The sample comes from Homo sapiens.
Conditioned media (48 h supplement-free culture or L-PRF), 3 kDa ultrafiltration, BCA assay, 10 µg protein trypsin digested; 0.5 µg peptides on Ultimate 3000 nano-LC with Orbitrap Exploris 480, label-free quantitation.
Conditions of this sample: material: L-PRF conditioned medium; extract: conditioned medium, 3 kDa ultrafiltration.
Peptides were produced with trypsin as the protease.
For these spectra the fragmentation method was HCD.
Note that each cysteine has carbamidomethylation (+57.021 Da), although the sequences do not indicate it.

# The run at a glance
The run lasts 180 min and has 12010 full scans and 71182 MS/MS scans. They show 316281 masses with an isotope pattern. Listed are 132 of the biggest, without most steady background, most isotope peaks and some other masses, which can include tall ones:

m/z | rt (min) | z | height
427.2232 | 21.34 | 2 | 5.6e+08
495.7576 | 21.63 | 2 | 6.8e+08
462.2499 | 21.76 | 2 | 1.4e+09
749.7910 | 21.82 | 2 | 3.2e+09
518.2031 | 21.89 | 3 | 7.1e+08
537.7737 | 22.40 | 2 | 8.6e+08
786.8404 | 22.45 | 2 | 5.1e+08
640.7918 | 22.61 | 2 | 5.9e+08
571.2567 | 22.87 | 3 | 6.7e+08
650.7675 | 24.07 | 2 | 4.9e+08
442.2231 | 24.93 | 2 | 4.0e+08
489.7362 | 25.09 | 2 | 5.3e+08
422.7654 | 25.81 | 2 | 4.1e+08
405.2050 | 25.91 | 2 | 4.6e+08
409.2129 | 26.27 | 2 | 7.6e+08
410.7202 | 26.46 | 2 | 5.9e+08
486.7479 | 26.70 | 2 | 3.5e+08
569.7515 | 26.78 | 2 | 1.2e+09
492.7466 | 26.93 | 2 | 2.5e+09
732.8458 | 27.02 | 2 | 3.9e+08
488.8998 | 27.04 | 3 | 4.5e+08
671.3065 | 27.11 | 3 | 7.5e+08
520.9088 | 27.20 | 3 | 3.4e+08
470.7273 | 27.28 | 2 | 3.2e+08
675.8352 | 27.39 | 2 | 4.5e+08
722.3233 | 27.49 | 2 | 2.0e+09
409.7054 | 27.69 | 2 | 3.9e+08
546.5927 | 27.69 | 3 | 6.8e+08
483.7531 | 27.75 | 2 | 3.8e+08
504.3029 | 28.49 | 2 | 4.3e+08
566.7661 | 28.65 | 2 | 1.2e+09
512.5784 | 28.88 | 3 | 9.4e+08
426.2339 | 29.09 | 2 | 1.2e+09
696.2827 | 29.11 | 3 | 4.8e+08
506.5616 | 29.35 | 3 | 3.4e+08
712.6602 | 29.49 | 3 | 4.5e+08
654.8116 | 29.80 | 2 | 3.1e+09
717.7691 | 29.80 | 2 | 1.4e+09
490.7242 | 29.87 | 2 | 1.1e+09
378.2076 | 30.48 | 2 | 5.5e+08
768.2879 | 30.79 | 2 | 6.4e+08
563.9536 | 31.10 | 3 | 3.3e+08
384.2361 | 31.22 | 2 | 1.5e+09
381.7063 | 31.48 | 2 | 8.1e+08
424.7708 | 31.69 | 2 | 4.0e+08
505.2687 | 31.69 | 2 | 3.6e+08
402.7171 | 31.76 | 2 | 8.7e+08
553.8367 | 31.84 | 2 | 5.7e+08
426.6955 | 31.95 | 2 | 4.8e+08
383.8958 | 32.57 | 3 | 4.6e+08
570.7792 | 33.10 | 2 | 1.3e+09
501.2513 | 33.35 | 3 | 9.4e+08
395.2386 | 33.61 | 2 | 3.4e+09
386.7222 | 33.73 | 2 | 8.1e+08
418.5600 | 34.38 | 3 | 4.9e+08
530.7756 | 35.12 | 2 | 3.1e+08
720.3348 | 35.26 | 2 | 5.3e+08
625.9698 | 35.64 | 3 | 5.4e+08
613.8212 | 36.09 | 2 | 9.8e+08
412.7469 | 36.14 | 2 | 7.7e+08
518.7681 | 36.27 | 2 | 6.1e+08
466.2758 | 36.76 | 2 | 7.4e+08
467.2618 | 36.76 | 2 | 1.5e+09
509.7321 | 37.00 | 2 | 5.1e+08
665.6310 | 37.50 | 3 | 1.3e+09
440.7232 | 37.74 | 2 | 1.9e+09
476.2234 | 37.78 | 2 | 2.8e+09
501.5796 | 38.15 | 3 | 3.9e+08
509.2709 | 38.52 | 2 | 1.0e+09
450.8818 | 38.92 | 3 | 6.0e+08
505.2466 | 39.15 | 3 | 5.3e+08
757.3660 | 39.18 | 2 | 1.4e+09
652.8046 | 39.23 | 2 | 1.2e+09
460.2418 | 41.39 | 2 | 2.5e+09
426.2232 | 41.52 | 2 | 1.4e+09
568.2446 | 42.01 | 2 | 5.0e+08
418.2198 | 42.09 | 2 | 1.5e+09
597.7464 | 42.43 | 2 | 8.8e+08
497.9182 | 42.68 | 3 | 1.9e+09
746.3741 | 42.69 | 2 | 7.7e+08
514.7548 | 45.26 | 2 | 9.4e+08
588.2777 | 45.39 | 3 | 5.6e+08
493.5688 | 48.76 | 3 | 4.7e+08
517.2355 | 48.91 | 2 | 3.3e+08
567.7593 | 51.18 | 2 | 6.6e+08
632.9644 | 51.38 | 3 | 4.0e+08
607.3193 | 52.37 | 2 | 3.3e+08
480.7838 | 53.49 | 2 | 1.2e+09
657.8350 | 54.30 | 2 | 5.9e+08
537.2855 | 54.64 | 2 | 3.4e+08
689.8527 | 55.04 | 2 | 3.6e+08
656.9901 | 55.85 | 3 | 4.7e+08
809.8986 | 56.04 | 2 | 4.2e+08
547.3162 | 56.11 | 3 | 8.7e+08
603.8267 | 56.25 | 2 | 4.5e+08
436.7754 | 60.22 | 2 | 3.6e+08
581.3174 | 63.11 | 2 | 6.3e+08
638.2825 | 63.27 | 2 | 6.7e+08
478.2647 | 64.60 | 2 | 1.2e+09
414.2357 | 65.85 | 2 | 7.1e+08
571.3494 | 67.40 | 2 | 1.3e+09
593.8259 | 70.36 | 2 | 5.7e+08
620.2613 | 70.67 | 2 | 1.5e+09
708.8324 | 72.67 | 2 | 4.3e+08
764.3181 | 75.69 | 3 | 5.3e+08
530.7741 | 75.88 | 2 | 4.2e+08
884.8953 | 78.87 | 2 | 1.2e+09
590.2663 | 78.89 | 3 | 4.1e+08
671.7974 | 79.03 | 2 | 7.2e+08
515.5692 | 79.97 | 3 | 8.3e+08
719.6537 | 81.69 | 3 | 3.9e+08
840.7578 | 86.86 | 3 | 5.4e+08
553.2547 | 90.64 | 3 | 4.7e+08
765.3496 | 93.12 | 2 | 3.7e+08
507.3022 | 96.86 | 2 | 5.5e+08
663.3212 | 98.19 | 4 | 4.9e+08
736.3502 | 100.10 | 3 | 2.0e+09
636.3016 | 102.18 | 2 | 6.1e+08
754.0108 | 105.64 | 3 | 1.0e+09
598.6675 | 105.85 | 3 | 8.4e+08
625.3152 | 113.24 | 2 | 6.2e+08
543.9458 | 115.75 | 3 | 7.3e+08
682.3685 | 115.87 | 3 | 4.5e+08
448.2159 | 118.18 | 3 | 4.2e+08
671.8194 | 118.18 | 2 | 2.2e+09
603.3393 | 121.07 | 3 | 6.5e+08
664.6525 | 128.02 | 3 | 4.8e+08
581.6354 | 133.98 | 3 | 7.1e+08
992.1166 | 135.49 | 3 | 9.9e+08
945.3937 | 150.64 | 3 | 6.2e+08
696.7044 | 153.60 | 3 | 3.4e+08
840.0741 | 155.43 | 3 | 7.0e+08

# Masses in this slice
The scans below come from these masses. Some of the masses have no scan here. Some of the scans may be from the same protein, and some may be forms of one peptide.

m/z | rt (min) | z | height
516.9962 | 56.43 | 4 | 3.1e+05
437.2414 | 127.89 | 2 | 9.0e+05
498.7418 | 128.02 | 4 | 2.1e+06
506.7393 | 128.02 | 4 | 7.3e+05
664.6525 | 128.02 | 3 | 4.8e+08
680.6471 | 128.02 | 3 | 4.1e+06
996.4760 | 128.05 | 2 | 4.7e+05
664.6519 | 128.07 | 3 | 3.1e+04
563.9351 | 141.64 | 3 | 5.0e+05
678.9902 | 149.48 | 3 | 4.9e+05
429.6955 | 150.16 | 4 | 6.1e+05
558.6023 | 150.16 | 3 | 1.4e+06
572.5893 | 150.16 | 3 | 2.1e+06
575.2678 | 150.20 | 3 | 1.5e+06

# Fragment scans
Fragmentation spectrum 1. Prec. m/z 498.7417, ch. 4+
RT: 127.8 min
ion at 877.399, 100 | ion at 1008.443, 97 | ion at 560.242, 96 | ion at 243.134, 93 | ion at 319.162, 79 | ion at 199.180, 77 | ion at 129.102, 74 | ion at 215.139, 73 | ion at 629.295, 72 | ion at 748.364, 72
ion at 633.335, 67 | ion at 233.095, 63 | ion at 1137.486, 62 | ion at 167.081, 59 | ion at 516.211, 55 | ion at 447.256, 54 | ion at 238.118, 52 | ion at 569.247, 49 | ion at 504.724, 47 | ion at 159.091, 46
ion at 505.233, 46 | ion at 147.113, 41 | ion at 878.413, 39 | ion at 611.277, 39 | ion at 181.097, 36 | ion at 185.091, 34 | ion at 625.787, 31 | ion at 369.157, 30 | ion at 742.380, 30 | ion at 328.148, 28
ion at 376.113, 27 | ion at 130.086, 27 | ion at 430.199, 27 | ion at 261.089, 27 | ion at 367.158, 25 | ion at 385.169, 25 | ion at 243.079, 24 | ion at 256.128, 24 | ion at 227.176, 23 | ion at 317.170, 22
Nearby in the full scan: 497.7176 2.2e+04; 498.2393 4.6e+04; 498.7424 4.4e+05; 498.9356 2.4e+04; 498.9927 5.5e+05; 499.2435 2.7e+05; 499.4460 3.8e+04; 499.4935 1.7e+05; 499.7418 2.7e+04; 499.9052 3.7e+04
Ranked matches:
* MGPTELLIEMEDWKGDK, 99%
Protein: Fibrinogen beta chain (FGB, P02675)
Ions assigned: y(1) = 147.113; y(3) = 319.162; y(4) = 447.256; y(5) = 633.335; y(5)++ = 317.170; y(6) = 748.364; y(7) = 877.399; y(8) = 1008.443; y(8)++ = 504.724; y(9) = 1137.486; y(9)++ = 569.247; y(10)++ = 625.787; b(5) = 516.211; b(6) = 629.295; b(7) = 742.380; y(1)-H2O = 129.102; y(1)-NH3 = 130.086; y(7)-H2O++ = 430.199; y(9)-H2O++ = 560.242; b(4)-H2O = 369.157; internal-LL-CO = 199.180; internal-EL-CO = 215.139; internal-LL = 227.176; internal-EM-CO = 233.095; internal-GPT-H2O = 238.118; internal-EM-H2O = 243.079; internal-EL = 243.134; internal-GPT = 256.128; internal-EM = 261.089; internal-PTE = 328.148; internal-GPTE = 385.169; imm W = 159.091

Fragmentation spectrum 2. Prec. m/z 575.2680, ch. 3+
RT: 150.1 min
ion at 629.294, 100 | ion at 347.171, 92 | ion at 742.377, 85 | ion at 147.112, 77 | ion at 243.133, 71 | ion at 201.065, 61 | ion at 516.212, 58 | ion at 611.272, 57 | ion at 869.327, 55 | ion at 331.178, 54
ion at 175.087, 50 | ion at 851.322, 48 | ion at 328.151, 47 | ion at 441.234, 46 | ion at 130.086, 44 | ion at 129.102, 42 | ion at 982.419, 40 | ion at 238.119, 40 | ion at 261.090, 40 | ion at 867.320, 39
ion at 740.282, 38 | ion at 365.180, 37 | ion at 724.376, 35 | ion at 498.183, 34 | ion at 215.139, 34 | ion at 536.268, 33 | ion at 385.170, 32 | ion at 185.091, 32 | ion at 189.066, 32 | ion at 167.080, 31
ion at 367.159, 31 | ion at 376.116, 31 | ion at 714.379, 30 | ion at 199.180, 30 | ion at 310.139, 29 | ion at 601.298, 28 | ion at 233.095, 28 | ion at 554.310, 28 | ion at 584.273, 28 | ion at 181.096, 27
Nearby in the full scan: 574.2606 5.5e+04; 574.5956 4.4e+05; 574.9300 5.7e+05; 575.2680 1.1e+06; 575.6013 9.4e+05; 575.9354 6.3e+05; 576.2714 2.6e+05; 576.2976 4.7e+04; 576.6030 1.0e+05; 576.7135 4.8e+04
Against scan 1, the neutral mass is about 268.16 Da lighter. Recurring here: scan 1's b(5), b(6), b(7) and y(1). Shifted by that mass: that scan's y(8) to 740.282 (y(5) here), y(9) to 869.327 (y(6) here).
Ranked matches:
* MGPTELLIEM[Oxidation]EDW[Oxidation]K, 70%
Protein: Fibrinogen beta chain (FGB, P02675), if the peptide is right
Ions assigned: y(1) = 147.112; y(5) = 740.282; y(6) = 869.327; y(7) = 982.419; b(2) = 189.066; b(5) = 516.212; b(6) = 629.294; b(7) = 742.377; y(1)-H2O = 129.102; y(1)-NH3 = 130.086; y(2)-H2O = 331.178; y(6)-H2O = 851.322; b(7)-H2O = 724.376; a(6) = 601.298; a(7) = 714.379; internal-PTE-H2O = 310.139; internal-PTE = 328.151; internal-GPTE = 385.170; internal-PTEL = 441.234

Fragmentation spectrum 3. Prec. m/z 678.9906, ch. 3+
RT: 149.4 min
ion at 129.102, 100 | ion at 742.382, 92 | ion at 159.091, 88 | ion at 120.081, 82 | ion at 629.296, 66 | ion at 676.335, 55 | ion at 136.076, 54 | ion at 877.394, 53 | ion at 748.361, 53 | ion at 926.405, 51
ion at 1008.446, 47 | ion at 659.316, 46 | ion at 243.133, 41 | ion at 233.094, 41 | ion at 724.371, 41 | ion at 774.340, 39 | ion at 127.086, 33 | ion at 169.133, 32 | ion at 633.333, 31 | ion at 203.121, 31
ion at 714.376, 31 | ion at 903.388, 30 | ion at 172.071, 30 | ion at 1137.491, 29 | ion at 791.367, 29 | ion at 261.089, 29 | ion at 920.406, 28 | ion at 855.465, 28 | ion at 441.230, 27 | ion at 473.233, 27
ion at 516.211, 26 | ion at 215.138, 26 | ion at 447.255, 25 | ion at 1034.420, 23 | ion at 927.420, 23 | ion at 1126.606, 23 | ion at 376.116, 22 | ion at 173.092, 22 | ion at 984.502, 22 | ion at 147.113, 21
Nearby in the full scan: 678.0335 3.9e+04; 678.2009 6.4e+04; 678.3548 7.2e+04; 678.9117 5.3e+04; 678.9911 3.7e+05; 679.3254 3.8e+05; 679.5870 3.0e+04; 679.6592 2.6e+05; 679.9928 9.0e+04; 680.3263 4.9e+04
Ranked matches:
* MGPTELLIEMEDWK[Carbamyl]GDK, 45%
* [Carbamyl]-MGPTELLIEMEDWKGDK, 30%
Protein: Fibrinogen beta chain (FGB, P02675), if the peptide is right
Ions assigned under the best match: y(1) = 147.113; y(5) = 676.335; y(6) = 791.367; y(7) = 920.406; b(5) = 516.211; b(6) = 629.296; b(7) = 742.382; b(8) = 855.465; b(9) = 984.502; y(1)-H2O = 129.102; y(4)-NH3 = 473.233; y(5)-NH3 = 659.316; y(6)-NH3 = 774.340; y(7)-NH3 = 903.388; y(8)-NH3 = 1034.420; b(7)-H2O = 724.371; internal-EL-CO = 215.138; internal-EM-CO = 233.094; internal-EL = 243.133; internal-EM = 261.089; internal-MED = 376.116; internal-PTEL = 441.230; imm W = 159.091

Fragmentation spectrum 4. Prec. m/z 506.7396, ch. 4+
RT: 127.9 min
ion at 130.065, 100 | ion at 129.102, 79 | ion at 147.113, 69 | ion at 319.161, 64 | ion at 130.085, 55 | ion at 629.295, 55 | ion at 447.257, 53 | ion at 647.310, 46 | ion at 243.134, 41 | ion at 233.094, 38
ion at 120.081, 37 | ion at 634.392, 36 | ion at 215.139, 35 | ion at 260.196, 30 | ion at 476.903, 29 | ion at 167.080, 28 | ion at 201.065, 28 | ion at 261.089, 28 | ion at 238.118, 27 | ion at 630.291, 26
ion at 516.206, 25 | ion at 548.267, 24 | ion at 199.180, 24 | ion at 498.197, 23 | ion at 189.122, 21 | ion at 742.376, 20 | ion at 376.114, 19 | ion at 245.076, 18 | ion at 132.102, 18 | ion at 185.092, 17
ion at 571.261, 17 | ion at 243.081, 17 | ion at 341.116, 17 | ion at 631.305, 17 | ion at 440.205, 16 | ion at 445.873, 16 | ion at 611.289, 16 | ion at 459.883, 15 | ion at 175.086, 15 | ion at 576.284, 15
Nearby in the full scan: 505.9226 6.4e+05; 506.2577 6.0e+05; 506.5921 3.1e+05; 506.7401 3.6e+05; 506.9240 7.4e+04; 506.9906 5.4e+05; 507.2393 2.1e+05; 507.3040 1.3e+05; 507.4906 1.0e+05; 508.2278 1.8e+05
Ranked matches:
* MGPTELLIEMEDW[Dioxidation]KGDK, 25%
* MGPTELLIEM[Dioxidation]EDWKGDK, 10%
Protein: Fibrinogen beta chain (FGB, P02675), if the peptide is right
Ions assigned under the best match: y(1) = 147.113; y(3) = 319.161; y(4) = 447.257; b(5) = 516.206; b(6) = 629.295; b(7) = 742.376; y(1)-H2O = 129.102; y(1)-NH3 = 130.085; y(5)-H2O = 647.310; b(5)-H2O = 498.197; b(6)-H2O = 611.289; internal-MED = 376.114

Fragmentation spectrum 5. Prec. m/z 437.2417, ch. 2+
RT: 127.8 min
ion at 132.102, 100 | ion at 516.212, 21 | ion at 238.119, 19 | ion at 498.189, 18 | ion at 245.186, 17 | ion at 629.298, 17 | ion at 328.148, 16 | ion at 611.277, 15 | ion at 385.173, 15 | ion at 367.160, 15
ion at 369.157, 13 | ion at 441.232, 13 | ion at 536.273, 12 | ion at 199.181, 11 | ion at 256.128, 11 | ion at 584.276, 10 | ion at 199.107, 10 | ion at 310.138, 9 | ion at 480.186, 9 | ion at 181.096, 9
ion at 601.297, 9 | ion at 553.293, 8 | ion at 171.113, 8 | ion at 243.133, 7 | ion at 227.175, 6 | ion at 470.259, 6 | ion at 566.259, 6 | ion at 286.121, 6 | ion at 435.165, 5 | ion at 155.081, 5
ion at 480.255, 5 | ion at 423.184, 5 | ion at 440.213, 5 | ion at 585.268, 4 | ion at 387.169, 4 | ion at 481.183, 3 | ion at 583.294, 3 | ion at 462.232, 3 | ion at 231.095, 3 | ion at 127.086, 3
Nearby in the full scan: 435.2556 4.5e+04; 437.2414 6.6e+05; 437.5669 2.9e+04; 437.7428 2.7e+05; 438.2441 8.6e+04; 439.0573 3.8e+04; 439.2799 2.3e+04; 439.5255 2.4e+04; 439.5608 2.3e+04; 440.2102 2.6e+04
Ranked matches:
* MGPTELLI, 98%
Protein: Fibrinogen beta chain (FGB, P02675)
Ions assigned: y(1) = 132.102; y(2) = 245.186; b(3) = 286.121; b(4) = 387.169; b(5) = 516.212; b(6) = 629.298; y(2)-H2O = 227.175; b(4)-H2O = 369.157; a(6) = 601.297; internal-GP-CO = 127.086; internal-GP = 155.081; internal-PT-CO = 171.113; internal-PT-H2O = 181.096; internal-PT = 199.107; internal-TE = 231.095; internal-GPT-H2O = 238.119; internal-EL = 243.133; internal-GPT = 256.128; internal-PTE-H2O = 310.138; internal-PTE = 328.148; internal-GPTE = 385.173; internal-PTEL = 441.232

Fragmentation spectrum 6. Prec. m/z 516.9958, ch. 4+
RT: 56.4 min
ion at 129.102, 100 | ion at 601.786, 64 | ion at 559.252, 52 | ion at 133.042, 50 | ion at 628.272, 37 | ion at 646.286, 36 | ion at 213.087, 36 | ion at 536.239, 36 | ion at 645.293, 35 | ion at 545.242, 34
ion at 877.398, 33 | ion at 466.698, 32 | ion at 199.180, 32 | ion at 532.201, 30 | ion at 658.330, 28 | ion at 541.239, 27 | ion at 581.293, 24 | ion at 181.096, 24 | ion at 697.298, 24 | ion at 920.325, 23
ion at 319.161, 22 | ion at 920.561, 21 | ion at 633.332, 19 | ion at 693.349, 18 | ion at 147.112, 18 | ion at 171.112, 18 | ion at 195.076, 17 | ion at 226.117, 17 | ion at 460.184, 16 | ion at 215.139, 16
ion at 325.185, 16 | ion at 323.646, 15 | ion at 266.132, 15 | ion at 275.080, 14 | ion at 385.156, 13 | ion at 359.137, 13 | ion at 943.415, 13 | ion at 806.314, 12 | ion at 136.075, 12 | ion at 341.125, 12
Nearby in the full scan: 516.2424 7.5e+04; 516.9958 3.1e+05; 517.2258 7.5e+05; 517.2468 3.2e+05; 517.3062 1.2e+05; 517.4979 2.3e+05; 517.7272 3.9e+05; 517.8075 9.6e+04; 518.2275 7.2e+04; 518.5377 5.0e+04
Ranked matches: not identified

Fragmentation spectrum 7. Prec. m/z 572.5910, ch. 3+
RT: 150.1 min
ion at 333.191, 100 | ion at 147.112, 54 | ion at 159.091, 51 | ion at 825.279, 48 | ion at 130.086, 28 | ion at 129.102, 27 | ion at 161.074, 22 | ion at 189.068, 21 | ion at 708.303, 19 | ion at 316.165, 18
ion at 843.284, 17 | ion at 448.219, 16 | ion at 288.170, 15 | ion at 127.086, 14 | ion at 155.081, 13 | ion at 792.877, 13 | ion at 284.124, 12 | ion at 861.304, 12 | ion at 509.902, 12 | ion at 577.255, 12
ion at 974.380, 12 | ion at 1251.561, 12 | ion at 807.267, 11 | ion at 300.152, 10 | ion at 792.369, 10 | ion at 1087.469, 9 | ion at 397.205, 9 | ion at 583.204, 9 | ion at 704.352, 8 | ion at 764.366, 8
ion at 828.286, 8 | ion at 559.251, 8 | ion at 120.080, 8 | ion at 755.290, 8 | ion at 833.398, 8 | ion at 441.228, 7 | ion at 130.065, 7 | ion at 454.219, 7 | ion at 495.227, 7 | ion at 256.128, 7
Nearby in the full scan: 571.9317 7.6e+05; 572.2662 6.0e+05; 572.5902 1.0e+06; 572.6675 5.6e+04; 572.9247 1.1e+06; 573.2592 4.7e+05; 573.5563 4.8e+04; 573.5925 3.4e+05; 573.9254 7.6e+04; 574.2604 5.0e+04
Ranked matches:
* MGPTELLIEMEDWK with an aluminium ion in place of three protons (+23.958 Da) (unlocalised), 90%
Protein: Fibrinogen beta chain (FGB, P02675)
Ions assigned: y(1) = 147.112; y(2) = 333.191; y(3) = 448.219; y(4) = 577.255; y(5) = 708.303; y(6) = 861.304; y(7) = 974.380; y(8) = 1087.469; y(12)++ = 764.366; y(12)+++ = 509.902; y(13)++ = 792.877; b(2) = 189.068; y(1)-H2O = 129.102; y(1)-NH3 = 130.086; y(2)-NH3 = 316.165; y(4)-H2O = 559.251; y(6)-H2O = 843.284; a(2) = 161.074; internal-GP-CO = 127.086; internal-GP = 155.081; internal-GPT = 256.128; imm W = 159.091

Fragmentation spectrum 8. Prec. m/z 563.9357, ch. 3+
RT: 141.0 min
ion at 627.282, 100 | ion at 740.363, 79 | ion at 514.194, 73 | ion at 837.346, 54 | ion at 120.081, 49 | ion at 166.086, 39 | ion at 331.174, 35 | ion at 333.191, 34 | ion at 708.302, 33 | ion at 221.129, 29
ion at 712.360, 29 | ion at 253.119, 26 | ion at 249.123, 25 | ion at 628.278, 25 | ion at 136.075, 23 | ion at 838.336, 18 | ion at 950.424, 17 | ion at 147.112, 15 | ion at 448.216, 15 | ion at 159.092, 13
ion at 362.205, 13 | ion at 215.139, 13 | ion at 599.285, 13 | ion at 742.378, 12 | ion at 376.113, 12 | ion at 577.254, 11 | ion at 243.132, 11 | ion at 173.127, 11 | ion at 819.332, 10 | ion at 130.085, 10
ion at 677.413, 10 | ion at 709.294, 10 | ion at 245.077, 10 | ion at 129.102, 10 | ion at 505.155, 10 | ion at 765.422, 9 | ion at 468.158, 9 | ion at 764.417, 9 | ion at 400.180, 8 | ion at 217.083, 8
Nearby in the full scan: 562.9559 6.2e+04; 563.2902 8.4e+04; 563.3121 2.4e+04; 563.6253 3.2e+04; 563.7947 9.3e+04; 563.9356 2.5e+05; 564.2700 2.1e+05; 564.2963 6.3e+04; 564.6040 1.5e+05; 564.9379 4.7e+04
Compared with scan 7, this peptide measures about 25.97 Da lighter. Recurring here: scan 7's y(1), y(2), y(3), y(4) and y(5).
Ranked matches:
* M[Oxidation]GPT[Dehydrated]ELLIEMEDWK, 55%
* M[Oxidation]GPTE[Dehydrated]LLIEMEDWK, 20%
* MGP[Oxidation]T[Dehydrated]ELLIEMEDWK, 5%
Protein: Fibrinogen beta chain (FGB, P02675)
Ions assigned under the best match: y(1) = 147.112; y(2) = 333.191; y(3) = 448.216; y(4) = 577.254; y(5) = 708.302; y(6) = 837.346; y(7) = 950.424; b(5) = 514.194; b(6) = 627.282; b(7) = 740.363; y(1)-H2O = 129.102; y(1)-NH3 = 130.085; y(6)-H2O = 819.332; a(6) = 599.285; internal-EL-CO = 215.139; internal-ED-CO = 217.083; internal-EL = 243.132; internal-ED = 245.077; internal-MED = 376.113; internal-EMED = 505.155; imm W = 159.092

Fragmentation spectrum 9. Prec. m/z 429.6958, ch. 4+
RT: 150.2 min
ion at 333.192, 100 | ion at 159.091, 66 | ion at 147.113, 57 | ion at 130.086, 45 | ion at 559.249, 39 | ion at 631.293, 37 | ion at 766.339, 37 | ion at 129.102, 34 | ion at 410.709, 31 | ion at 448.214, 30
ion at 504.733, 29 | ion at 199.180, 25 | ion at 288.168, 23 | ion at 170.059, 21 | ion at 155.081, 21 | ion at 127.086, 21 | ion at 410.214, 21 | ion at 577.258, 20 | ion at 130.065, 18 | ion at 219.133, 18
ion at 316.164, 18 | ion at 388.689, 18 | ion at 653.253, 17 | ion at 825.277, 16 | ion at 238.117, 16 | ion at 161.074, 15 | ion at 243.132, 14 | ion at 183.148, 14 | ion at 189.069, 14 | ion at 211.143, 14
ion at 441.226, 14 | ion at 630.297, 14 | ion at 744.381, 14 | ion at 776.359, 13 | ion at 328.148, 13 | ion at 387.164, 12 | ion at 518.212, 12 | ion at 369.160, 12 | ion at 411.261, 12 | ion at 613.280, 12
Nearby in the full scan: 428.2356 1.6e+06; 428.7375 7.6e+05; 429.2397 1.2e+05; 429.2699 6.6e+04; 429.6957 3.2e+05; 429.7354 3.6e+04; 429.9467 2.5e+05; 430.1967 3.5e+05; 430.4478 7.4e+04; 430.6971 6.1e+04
The same neutral mass as scan 7, in a different charge state and at about the same time. A modification may sit on another residue here, which would move the fragments between the two sites. The peaks in common include scan 7's b(2), y(1), y(2), y(3) and y(4).
Ranked matches:
* MGPTELLIEMEDWK with an aluminium ion in place of three protons (+23.958 Da) (unlocalised), 90%
Protein: Fibrinogen beta chain (FGB, P02675)
Ions assigned: y(1) = 147.113; y(2) = 333.192; y(3) = 448.214; y(4) = 577.258; b(2) = 189.069; b(4) = 387.164; b(6) = 653.253; b(7) = 766.339; y(1)-H2O = 129.102; y(1)-NH3 = 130.086; y(2)-NH3 = 316.164; y(4)-H2O = 559.249; b(4)-H2O = 369.160; a(2) = 161.074; internal-GP-CO = 127.086; internal-GP = 155.081; internal-IE = 243.132; imm W = 159.091

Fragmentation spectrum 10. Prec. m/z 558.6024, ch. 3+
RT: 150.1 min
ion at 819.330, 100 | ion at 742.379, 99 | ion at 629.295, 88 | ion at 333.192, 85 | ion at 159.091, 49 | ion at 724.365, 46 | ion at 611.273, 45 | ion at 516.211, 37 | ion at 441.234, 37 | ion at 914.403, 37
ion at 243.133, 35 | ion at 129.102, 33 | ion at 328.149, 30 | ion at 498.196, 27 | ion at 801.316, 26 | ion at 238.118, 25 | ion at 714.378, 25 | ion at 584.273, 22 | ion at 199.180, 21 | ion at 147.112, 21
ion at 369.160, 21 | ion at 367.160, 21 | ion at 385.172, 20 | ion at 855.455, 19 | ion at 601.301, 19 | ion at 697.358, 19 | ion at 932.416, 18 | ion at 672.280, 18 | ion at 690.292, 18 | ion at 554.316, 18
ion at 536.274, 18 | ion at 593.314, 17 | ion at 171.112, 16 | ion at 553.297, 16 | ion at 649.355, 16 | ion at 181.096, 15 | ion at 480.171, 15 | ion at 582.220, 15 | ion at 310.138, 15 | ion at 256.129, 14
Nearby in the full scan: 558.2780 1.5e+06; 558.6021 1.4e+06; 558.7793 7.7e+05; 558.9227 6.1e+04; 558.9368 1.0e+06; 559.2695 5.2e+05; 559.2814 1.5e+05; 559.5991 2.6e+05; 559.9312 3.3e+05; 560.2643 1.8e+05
Ranked matches:
* MGPTELLIEMED[Dehydrated]WK, 25%
* MGPTELLIEME[Dehydrated]DWK, 15%
Protein: Fibrinogen beta chain (FGB, P02675), if the peptide is right
Ions assigned under the best match: y(1) = 147.112; y(2) = 333.192; y(5) = 690.292; y(6) = 819.330; y(7) = 932.416; b(5) = 516.211; b(6) = 629.295; b(7) = 742.379; b(8) = 855.455; y(1)-H2O = 129.102; y(5)-H2O = 672.280; y(6)-H2O = 801.316; y(7)-H2O = 914.403; b(4)-H2O = 369.160; b(5)-H2O = 498.196; b(7)-H2O = 724.365; a(6) = 601.301; internal-GPT-H2O = 238.118; internal-EL = 243.133; internal-GPT = 256.129; internal-PTE-H2O = 310.138; internal-PTE = 328.149; internal-GPTE = 385.172; internal-PTEL = 441.234; internal-PTELL = 554.316; imm W = 159.091

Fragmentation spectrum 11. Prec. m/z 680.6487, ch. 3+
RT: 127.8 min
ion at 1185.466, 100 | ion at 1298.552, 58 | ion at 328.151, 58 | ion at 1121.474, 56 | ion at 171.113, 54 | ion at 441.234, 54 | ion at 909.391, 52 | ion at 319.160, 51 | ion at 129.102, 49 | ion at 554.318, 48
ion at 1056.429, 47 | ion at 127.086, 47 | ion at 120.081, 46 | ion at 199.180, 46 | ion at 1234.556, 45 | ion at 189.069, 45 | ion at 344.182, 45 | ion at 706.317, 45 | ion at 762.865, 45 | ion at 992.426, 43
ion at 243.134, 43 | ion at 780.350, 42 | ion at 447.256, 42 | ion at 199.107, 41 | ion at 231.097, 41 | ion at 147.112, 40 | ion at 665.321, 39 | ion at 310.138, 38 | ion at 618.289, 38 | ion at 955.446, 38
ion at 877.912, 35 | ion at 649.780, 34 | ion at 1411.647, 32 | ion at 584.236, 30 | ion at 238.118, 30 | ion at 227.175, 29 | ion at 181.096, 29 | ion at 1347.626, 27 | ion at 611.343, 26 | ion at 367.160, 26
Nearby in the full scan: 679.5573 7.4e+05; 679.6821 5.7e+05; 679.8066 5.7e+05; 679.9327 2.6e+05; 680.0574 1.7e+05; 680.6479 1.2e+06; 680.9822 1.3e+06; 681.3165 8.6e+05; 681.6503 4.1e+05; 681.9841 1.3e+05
Compared with scan 1, the neutral mass is about 47.99 Da heavier. The peaks in common include scan 1's y(1), y(3) and y(4). Shifted by that mass, divided by the ion's charge: scan 1's y(8) to 1056.429, y(9) to 1185.466, y(10)++ to 649.780.
Ranked matches:
* MGPTELLIEM[Oxidation]EDW[Dioxidation]KGDK, 90%
Protein: Fibrinogen beta chain (FGB, P02675)
Ions assigned: y(1) = 147.112; y(3) = 319.160; y(4) = 447.256; y(5) = 665.321; y(6) = 780.350; y(7) = 909.391; y(8) = 1056.429; y(9) = 1185.466; y(10) = 1298.552; y(10)++ = 649.780; y(11) = 1411.647; y(11)++ = 706.317; y(12)++ = 762.865; y(14)++ = 877.912; b(2) = 189.069; y(1)-H2O = 129.102; y(8)-CH4SO = 992.426; y(9)-CH4SO = 1121.474; y(9)-H2O++ = 584.236; y(10)-CH4SO = 1234.556; internal-PT-CO = 171.113; internal-PT-H2O = 181.096; internal-PT = 199.107; internal-LL-CO = 199.180; internal-LL = 227.175; internal-TE = 231.097; internal-EL = 243.134; internal-PTE-H2O = 310.138; internal-PTE = 328.151; internal-TEL = 344.182; internal-PTEL = 441.234; internal-PTELL = 554.318

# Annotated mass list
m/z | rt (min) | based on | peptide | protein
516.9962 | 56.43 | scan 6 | not assigned | -
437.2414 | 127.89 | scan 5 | MGPTELLI | FGB
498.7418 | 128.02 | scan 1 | MGPTELLIEMEDWKGDK | FGB
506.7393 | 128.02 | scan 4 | MGPTELLIEMEDW[Dioxidation]KGDK (only a guess) | FGB, if the peptide is right
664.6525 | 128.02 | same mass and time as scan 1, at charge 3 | MGPTELLIEMEDWKGDK | FGB
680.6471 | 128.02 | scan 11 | MGPTELLIEM[Oxidation]EDW[Dioxidation]KGDK | FGB
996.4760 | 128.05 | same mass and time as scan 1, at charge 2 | MGPTELLIEMEDWKGDK | FGB
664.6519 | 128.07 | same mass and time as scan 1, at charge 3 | MGPTELLIEMEDWKGDK | FGB
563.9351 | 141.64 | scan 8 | M[Oxidation]GPT[Dehydrated]ELLIEMEDWK (site uncertain) | FGB
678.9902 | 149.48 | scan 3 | MGPTELLIEMEDWK[Carbamyl]GDK (only a guess) | FGB, if the peptide is right
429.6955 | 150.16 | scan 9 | MGPTELLIEMEDWK + an aluminium ion in place of three protons (+23.958 Da) (site open) | FGB
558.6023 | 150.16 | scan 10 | MGPTELLIEMED[Dehydrated]WK (only a guess) | FGB, if the peptide is right
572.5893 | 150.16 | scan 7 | MGPTELLIEMEDWK + an aluminium ion in place of three protons (+23.958 Da) (site open) | FGB
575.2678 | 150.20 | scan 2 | MGPTELLIEM[Oxidation]EDW[Oxidation]K (uncertain) | FGB, if the peptide is right

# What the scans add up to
- Scans 1, 5, 7, 8, 9 and 11: 3 peptides of Fibrinogen beta chain (FGB, P02675). These scans cover residues 335-351 of its 491 residues. Scans 2, 3, 4 and 10 may belong here too.